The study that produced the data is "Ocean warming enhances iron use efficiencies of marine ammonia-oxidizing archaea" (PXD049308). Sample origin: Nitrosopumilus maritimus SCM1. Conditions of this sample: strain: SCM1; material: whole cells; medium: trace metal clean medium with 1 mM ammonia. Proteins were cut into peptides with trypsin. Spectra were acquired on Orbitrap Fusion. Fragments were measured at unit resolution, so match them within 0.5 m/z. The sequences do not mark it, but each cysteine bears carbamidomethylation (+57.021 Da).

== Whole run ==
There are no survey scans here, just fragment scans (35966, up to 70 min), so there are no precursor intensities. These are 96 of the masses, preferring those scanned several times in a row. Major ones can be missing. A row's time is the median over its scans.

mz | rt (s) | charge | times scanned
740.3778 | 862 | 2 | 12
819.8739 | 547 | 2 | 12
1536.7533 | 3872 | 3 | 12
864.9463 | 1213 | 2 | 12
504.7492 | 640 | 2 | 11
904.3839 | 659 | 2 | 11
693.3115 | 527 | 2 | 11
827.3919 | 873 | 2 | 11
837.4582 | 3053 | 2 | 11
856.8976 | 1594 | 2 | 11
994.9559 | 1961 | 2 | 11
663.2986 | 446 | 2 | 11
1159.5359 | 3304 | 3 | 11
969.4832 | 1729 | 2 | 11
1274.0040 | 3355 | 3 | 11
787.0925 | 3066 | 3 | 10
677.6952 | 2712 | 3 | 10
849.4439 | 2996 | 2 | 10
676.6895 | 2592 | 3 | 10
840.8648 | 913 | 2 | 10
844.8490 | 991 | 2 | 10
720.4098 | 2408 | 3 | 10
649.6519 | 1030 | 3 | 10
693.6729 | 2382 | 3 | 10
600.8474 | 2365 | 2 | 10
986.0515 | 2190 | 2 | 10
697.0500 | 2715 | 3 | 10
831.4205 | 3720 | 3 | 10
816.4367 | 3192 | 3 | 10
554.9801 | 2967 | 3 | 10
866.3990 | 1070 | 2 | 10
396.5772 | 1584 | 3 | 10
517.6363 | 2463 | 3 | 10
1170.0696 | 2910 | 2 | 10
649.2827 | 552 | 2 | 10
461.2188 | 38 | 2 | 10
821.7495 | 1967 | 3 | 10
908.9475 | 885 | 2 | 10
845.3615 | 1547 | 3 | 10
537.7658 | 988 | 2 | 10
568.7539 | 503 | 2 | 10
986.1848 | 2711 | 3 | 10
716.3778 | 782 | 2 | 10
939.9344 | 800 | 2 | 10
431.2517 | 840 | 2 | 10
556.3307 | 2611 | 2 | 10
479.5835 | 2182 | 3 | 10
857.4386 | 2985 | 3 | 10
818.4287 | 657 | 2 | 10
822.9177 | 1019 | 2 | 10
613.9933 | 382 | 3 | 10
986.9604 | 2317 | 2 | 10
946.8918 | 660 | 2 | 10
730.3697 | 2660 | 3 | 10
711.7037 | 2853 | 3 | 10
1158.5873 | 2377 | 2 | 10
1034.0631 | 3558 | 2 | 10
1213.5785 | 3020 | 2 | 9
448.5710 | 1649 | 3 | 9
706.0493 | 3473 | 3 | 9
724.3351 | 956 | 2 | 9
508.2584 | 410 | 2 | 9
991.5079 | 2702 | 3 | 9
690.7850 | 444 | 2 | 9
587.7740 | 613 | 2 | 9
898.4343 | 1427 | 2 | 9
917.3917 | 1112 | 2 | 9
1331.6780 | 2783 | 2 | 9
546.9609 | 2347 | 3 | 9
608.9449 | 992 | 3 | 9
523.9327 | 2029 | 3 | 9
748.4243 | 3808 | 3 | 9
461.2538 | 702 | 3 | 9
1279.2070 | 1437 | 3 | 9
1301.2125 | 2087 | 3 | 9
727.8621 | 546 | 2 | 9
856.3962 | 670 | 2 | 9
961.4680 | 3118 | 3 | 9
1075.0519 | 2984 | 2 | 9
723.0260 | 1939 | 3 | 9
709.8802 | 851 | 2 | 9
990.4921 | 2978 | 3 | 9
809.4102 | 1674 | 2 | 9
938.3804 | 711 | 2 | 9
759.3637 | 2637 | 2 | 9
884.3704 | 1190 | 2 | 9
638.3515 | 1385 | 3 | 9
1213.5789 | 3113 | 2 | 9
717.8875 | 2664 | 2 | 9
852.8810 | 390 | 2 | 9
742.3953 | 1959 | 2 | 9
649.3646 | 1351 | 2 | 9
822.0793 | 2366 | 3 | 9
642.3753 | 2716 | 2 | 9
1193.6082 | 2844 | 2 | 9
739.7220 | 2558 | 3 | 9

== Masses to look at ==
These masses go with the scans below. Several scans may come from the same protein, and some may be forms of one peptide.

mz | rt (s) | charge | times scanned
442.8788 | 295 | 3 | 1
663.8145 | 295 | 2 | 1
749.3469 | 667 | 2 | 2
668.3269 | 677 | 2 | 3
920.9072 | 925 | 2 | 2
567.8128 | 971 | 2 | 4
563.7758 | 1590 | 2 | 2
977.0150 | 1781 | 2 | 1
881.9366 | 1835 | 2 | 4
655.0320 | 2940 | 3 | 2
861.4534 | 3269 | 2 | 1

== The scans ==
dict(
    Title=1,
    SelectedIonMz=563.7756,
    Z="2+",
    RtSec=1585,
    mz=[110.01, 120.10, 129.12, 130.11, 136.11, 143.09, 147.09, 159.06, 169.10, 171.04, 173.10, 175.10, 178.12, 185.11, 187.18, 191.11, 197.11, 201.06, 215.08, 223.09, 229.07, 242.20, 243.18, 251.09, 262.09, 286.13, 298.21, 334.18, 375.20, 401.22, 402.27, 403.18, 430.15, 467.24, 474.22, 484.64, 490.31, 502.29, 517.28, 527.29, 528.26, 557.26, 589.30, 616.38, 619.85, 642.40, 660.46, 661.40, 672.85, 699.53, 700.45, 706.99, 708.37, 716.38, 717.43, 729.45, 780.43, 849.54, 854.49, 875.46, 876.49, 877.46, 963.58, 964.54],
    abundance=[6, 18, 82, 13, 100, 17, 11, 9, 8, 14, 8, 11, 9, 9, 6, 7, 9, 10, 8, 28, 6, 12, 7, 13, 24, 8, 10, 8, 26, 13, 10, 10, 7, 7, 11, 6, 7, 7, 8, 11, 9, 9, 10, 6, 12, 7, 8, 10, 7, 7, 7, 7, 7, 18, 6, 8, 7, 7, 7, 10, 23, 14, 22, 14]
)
Explained peaks: 159.06 Imm-W; 223.09 a2; 251.09 b2; 262.09 y2; 334.18 b3-H2O; 375.20 y3; 467.24 b4; 474.22 y4; 642.40 y5-H2O; 660.46 y5; 876.49 y7; 877.46 y7 M+1; 963.58 y8; 964.54 y8 M+1
Peptide call: YSTDWVLKD 0.99
Source protein: DNA repair helicase (Nmar_0451, A9A5E8)

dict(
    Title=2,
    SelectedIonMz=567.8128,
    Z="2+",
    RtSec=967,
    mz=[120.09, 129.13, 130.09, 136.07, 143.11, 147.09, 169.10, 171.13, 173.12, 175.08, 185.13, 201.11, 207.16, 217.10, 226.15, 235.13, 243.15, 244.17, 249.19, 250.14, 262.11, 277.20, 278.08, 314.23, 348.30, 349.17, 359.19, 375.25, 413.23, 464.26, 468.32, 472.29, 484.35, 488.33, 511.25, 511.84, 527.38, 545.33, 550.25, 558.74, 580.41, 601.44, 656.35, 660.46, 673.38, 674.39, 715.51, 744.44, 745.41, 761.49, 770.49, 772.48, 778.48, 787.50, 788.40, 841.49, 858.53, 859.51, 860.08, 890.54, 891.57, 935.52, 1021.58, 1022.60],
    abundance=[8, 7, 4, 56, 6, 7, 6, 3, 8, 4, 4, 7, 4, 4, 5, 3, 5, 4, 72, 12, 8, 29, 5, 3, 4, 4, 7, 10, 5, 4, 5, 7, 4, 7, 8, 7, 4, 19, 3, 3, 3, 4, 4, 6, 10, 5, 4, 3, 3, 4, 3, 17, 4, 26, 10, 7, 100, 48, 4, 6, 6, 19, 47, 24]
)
Explained peaks: 129.13 y1-H2O; 136.07 Imm-Y; 147.09 y1; 249.19 a2; 262.11 y2; 277.20 b2; 348.30 b3; 375.25 y3; 488.33 y4; 511.25 y9++; 527.38 y5-H2O; 545.33 y5; 656.35 y6-NH3; 673.38 y6; 674.39 y6 M+1; 770.49 y7-NH3; 787.50 y7; 788.40 y7 M+1; 841.49 y8-NH3; 858.53 y8; 859.51 y8 M+1; 1021.58 y9; 1022.60 y9 M+1
Peptide call: IYANQGLLDK 0.99
Source protein: tRNA-splicing ligase RtcB (rtcB, A9A3T7)

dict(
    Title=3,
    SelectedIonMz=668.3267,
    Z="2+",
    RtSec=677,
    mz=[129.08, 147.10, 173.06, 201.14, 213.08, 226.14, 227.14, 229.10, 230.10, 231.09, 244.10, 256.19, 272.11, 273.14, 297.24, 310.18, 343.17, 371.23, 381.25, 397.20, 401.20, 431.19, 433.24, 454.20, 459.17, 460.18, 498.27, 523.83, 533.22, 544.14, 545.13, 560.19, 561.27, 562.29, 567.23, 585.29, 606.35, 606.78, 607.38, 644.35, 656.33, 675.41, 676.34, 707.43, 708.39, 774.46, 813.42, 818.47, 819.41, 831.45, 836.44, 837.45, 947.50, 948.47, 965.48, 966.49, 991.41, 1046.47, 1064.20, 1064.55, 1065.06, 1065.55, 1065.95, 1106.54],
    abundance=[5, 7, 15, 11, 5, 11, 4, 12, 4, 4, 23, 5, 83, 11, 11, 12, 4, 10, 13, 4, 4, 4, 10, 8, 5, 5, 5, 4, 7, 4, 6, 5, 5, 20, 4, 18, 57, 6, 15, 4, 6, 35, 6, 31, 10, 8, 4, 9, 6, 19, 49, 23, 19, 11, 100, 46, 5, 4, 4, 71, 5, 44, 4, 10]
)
Explained peaks: 129.08 y1-H2O; 147.10 y1; 173.06 b2; 244.10 a3; 272.11 b3; 310.18 y2; 343.17 a4; 371.23 b4; 381.25 y3; 606.35 y5; 707.43 y6; 708.39 y6 M+1; 818.47 y7-H2O; 836.44 y7; 837.45 y7 M+1; 947.50 y8-H2O; 965.48 y8; 966.49 y8 M+1; 1046.47 y9-H2O; 1064.55 y9
Peptide call: DGVVEETPQAYK 0.99
Source protein: tRNA-splicing ligase RtcB (rtcB, A9A3T7)

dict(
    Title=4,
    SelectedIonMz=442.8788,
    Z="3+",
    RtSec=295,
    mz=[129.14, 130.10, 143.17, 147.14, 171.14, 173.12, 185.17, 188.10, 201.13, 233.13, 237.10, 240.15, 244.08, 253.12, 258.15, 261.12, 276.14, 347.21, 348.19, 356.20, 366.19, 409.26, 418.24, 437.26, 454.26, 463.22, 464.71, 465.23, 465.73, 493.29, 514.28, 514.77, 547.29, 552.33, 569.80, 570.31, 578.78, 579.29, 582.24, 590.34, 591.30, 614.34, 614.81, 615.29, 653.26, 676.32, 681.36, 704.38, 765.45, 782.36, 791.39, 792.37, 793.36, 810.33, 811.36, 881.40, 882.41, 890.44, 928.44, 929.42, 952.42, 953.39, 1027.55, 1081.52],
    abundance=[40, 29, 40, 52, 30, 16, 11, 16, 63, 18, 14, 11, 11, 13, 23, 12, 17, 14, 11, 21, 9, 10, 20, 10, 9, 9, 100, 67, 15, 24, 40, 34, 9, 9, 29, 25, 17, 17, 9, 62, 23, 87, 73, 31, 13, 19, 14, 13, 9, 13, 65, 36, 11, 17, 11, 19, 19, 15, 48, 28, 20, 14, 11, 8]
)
Explained peaks: 129.14 y1-H2O; 143.17 a2; 147.14 y1; 171.14 b2; 258.15 y2-H2O; 276.14 y2; 347.21 y3; 418.24 y4; 437.26 precursor-H2O+++; 464.71 y8++; 514.28 y9++; 547.29 y5; 578.78 y10++; 614.34 y11++; 676.32 y6; 791.39 y7; 792.37 y7 M+1; 928.44 y8; 929.42 y8 M+1; 1027.55 y9
Peptide call: VAEVHDEEAAEK 0.99
Source protein: tRNA-splicing ligase RtcB (rtcB, A9A3T7)

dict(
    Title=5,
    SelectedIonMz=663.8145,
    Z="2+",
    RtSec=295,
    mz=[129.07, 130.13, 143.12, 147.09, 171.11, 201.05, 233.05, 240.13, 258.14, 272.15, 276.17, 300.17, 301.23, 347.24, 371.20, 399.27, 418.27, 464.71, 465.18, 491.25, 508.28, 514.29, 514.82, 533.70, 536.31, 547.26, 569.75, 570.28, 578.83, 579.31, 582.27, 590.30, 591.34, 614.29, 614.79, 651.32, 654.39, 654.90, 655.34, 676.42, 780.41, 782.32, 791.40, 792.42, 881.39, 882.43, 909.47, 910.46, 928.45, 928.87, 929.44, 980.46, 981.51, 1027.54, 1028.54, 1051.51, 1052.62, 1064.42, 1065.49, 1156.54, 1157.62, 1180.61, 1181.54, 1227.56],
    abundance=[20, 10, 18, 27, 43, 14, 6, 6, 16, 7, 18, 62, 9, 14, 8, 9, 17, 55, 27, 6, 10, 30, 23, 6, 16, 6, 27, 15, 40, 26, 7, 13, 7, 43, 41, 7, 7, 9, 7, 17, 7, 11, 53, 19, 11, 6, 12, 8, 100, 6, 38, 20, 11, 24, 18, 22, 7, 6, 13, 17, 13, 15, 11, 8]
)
Same neutral mass as scan 4, in a different charge state and at about the same time. Shared peaks include that scan's y6, y7, y8, y8++, y9, y9++, y10++ and y11++.
Explained peaks: 129.07 y1-H2O; 143.12 a2; 147.09 y1; 171.11 b2; 258.14 y2-H2O; 272.15 a3; 276.17 y2; 300.17 b3; 347.24 y3; 371.20 a4; 399.27 b4; 418.27 y4; 464.71 y8++; 508.28 a5; 514.29 y9++; 536.31 b5; 547.26 y5; 569.75 y10-H2O++; 578.83 y10++; 614.29 y11++; 651.32 b6; 654.90 precursor-H2O++; 676.42 y6; 780.41 b7; 791.40 y7; 792.42 y7 M+1; 881.39 a8; 909.47 b8; 928.45 y8; 980.46 b9; 981.51 b9 M+1; 1027.54 y9; 1028.54 y9 M+1; 1051.51 b10; 1052.62 b10 M+1; 1156.54 y10; 1157.62 y10 M+1; 1180.61 b11; 1181.54 b11 M+1; 1227.56 y11
Peptide call: VAEVHDEEAAEK 0.99
Source protein: tRNA-splicing ligase RtcB (rtcB, A9A3T7)

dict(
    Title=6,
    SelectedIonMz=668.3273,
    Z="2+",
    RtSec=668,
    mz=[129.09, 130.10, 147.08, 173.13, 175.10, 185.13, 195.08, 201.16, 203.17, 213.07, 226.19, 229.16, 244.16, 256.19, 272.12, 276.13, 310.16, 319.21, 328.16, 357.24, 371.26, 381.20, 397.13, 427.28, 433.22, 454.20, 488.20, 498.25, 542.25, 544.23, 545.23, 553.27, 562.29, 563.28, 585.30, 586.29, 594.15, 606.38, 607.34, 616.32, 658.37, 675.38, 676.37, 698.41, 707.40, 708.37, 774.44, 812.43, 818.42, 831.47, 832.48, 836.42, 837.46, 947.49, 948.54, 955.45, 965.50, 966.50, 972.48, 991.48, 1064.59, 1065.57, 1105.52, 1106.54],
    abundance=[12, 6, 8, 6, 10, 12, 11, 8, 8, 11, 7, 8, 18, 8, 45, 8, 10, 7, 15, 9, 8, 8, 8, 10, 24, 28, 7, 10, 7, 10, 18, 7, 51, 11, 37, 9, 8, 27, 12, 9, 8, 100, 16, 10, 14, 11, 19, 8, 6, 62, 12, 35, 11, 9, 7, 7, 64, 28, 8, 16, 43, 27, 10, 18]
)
The same precursor as scan 3 and at about the same time. Shared peaks include that scan's y1, y2, y3, y5, y6, y7, y8 and y9.
Explained peaks: 129.09 y1-H2O; 147.08 y1; 173.13 b2; 244.16 a3; 272.12 b3; 310.16 y2; 371.26 b4; 381.20 y3; 606.38 y5; 607.34 y5 M+1; 707.40 y6; 818.42 y7-H2O; 836.42 y7; 837.46 y7 M+1; 947.49 y8-H2O; 955.45 b9; 965.50 y8; 966.50 y8 M+1; 1064.59 y9; 1065.57 y9 M+1
Peptide call: DGVVEETPQAYK 0.99
Source protein: tRNA-splicing ligase RtcB (rtcB, A9A3T7)

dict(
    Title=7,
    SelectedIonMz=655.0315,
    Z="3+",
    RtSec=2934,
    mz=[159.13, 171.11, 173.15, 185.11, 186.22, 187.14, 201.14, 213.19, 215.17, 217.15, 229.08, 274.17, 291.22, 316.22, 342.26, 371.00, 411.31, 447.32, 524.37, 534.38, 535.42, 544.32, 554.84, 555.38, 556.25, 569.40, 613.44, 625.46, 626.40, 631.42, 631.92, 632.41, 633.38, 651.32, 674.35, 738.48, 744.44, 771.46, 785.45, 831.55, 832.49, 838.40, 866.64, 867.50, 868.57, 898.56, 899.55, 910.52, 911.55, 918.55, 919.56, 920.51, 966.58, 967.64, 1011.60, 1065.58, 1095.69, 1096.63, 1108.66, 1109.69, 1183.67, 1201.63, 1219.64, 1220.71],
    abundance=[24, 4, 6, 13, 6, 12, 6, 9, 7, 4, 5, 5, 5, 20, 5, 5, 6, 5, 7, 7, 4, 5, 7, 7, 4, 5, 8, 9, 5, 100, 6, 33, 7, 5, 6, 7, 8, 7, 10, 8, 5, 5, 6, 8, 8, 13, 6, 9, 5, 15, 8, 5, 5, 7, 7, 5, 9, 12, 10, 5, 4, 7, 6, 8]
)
Explained peaks: 217.15 y2-NH3; 274.17 y3-NH3; 291.22 y3; 316.22 y7++; 447.32 y5; 534.38 y6; 569.40 b5; 613.44 y7-H2O; 631.42 y7; 744.44 y8; 785.45 b7; 831.55 y9; 832.49 y9 M+1; 898.56 b8; 899.55 b8 M+1; 918.55 y10; 919.56 y10 M+1; 1065.58 y11; 1219.64 b11
Peptide call: LKDLVTDLFSSIPSGVGSK 0.99
Source protein: tRNA-splicing ligase RtcB (rtcB, A9A3T7)

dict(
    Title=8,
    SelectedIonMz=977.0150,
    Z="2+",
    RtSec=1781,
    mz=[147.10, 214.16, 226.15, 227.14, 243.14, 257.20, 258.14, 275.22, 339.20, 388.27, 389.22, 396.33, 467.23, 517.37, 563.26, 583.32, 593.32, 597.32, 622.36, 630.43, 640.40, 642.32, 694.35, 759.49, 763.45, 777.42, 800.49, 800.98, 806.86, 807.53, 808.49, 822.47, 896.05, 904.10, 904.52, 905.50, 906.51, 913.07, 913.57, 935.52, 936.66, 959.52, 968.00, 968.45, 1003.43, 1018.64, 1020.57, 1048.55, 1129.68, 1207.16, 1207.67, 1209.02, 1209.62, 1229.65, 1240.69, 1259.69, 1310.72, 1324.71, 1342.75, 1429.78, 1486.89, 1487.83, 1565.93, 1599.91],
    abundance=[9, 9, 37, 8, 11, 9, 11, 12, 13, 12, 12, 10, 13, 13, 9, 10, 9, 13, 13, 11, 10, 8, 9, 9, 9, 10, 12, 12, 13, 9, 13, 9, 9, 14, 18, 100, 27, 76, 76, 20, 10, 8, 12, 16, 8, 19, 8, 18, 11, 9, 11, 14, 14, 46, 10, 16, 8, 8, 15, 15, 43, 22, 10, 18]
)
Explained peaks: 147.10 y1; 226.15 b3; 257.20 y2-H2O; 258.14 y2-NH3; 275.22 y2; 388.27 y3; 467.23 b5; 517.37 y4; 583.32 a7; 593.32 b7-H2O; 630.43 y5; 759.49 y6-H2O; 763.45 b9-H2O; 777.42 y6; 800.49 y15++; 904.10 b18++ or y17-H2O++; 913.07 y17++; 968.00 precursor-H2O++; 1229.65 y11; 1324.71 y12-H2O; 1342.75 y12; 1429.78 y13; 1486.89 y14; 1487.83 y14 M+1; 1565.93 b16; 1599.91 y15
Peptide call: GAPQLGSLGSGNHFLEIQK 0.99
Source protein: tRNA-splicing ligase RtcB (rtcB, A9A3T7)

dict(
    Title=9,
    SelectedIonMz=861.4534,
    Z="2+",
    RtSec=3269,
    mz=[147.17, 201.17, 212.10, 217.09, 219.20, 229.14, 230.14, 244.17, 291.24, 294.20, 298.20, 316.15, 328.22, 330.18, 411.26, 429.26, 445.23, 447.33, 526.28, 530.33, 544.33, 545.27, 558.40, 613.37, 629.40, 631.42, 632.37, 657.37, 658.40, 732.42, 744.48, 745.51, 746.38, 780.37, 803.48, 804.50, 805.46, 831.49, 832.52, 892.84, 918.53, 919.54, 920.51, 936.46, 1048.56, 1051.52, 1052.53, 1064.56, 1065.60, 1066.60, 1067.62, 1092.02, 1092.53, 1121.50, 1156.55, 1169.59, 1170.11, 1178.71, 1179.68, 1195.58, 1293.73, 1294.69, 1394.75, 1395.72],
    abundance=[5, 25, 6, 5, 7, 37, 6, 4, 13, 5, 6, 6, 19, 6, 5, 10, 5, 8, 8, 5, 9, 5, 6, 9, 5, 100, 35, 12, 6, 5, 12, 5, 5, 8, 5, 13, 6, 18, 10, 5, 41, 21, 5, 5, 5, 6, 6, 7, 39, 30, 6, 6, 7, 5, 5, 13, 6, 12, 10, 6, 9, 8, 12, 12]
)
Compared with scan 7, the neutral mass is about 241.18 Da lighter. Shared peaks include that scan's y3, y5, y7, y8, y9, y10 and y11. Shifted by that mass: that scan's b5 to 328.22 (b3 here), b7 to 544.33 (b5 here), b8 to 657.37 (b6 here).
Explained peaks: 147.17 y1; 201.17 a2; 212.10 b2-NH3; 217.09 y2-NH3; 229.14 b2; 291.24 y3; 328.22 b3; 411.26 b4-H2O; 429.26 b4; 447.33 y5; 526.28 b5-H2O; 544.33 b5; 613.37 y7-H2O; 629.40 a6; 631.42 y7; 632.37 y7 M+1; 657.37 b6; 658.40 b6 M+1; 744.48 y8; 745.51 y8 M+1; 804.50 b7; 805.46 b7 M+1; 831.49 y9; 832.52 y9 M+1; 918.53 y10; 919.54 y10 M+1; 1048.56 y11-NH3; 1065.60 y11; 1066.60 y11 M+1; 1178.71 y12; 1179.68 y12 M+1; 1293.73 y13; 1294.69 y13 M+1; 1394.75 y14; 1395.72 y14 M+1
Peptide call: DLVTDLFSSIPSGVGSK 0.99
Source protein: tRNA-splicing ligase RtcB (rtcB, A9A3T7)

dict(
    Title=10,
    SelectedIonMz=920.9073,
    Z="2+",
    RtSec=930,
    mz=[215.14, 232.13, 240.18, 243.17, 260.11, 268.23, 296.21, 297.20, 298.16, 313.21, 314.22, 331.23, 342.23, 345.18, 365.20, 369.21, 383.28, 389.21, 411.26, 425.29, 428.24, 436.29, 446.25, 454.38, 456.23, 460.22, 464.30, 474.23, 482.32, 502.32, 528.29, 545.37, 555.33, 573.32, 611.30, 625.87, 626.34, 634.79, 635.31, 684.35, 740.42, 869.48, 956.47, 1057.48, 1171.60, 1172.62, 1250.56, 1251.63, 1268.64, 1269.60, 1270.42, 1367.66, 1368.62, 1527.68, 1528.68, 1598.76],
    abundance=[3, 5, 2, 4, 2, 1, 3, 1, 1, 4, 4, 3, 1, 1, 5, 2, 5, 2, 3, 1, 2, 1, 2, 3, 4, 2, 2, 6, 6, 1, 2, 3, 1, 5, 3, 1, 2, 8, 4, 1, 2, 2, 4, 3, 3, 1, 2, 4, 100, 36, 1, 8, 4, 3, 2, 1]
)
Explained peaks: 215.14 a2; 243.17 b2; 296.21 b3-H2O; 314.22 b3; 425.29 y3; 456.23 b4-H2O; 474.23 b4; 545.37 a5; 555.33 b5-H2O; 573.32 b5; 611.30 y5; 634.79 y11++; 956.47 y8; 1057.48 y9; 1171.60 y10; 1172.62 y10 M+1; 1250.56 y11-H2O; 1251.63 y11-NH3; 1268.64 y11; 1269.60 y11 M+1; 1367.66 y12; 1368.62 y12 M+1; 1527.68 y13; 1528.68 y13 M+1
Peptide call: ELACVPNTSEEGESYR 0.99
Source protein: tRNA-splicing ligase RtcB (rtcB, A9A3T7)

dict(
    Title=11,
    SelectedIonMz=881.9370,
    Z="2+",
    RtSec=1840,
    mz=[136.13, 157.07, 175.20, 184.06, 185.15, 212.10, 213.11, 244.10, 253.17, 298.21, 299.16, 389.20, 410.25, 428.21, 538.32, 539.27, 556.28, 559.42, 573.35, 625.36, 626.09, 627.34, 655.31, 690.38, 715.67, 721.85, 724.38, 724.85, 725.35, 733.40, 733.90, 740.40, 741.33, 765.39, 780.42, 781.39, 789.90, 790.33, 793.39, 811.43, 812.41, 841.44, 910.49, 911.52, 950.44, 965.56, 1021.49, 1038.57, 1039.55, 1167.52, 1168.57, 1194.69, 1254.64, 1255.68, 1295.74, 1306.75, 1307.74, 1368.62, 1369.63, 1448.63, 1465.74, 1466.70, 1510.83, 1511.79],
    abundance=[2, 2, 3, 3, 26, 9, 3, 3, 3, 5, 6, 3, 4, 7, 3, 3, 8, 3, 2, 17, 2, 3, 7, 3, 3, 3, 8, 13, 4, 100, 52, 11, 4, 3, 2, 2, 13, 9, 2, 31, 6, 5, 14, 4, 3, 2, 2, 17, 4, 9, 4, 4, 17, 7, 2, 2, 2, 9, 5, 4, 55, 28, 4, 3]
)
Explained peaks: 175.20 y1; 185.15 b2; 298.21 b3; 538.32 y4; 625.36 y5; 733.40 y13++; 740.40 y6; 741.33 y6 M+1; 789.90 y14++; 793.39 y7-H2O; 811.43 y7; 812.41 y7 M+1; 910.49 y8; 911.52 y8 M+1; 1021.49 y9-NH3; 1038.57 y9; 1039.55 y9 M+1; 1167.52 y10; 1168.57 y10 M+1; 1254.64 y11; 1255.68 y11 M+1; 1368.62 y12; 1369.63 y12 M+1; 1448.63 y13-NH3; 1465.74 y13; 1466.70 y13 M+1
Peptide call: IAIPNSEQVADSFSER 0.99
Source protein: DNA repair helicase (Nmar_0451, A9A5E8)

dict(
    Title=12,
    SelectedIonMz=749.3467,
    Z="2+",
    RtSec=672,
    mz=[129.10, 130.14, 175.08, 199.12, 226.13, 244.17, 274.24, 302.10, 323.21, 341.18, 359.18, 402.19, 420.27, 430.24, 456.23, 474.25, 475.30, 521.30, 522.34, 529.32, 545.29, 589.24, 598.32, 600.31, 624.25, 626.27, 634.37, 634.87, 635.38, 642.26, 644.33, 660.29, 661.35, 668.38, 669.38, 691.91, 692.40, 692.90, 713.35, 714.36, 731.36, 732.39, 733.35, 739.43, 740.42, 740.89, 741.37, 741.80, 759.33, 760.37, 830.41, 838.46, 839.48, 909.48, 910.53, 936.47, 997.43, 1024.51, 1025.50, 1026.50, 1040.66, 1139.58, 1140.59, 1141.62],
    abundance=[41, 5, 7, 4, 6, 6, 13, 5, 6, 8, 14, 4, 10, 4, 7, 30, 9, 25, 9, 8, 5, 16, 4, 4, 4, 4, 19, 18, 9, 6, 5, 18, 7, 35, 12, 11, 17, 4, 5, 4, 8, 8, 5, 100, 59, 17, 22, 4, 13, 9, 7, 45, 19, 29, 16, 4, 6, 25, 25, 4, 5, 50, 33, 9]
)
Explained peaks: 175.08 y1; 244.17 y2-H2O; 341.18 b3-H2O; 359.18 b3; 402.19 y4-H2O; 420.27 y4; 456.23 b4-H2O; 474.25 b4; 475.30 b4 M+1; 521.30 y5; 522.34 y5 M+1; 589.24 b5; 634.37 y12++; 642.26 b6-H2O; 660.29 b6; 661.35 b6 M+1; 668.38 y6; 669.38 y6 M+1; 691.91 y13++; 731.36 a7; 739.43 y7; 759.33 b7; 830.41 b8; 838.46 y8; 839.48 y8 M+1; 909.48 y9; 910.53 y9 M+1; 1024.51 y10; 1139.58 y11; 1140.59 y11 M+1
Peptide call: DDKDDAVAFTGTSR 0.99
Source protein: DNA repair helicase (Nmar_0451, A9A5E8)

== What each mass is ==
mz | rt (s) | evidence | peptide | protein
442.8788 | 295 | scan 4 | VAEVHDEEAAEK | rtcB
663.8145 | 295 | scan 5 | VAEVHDEEAAEK | rtcB
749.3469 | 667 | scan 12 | DDKDDAVAFTGTSR | DNA repair helicase (A9A5E8)
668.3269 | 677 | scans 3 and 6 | DGVVEETPQAYK | rtcB
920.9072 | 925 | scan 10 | ELACVPNTSEEGESYR | rtcB
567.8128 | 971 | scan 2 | IYANQGLLDK | rtcB
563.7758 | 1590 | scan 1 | YSTDWVLKD | DNA repair helicase (A9A5E8)
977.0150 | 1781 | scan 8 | GAPQLGSLGSGNHFLEIQK | rtcB
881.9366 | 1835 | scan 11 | IAIPNSEQVADSFSER | DNA repair helicase (A9A5E8)
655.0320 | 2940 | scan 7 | LKDLVTDLFSSIPSGVGSK | rtcB
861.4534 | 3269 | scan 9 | DLVTDLFSSIPSGVGSK | rtcB

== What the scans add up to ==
- Scans 1, 11 and 12: 3 peptides of DNA repair helicase (Nmar_0451, A9A5E8). These scans cover residues 117-132, 138-151 and 210-218 of its 218 residues.
- Scans 2, 3, 4, 5, 6, 7, 8, 9 and 10: 7 peptides of tRNA-splicing ligase RtcB (rtcB, A9A3T7). These scans cover residues 30-39, 118-136, 193-223, 269-284 and 442-453 of its 482 residues.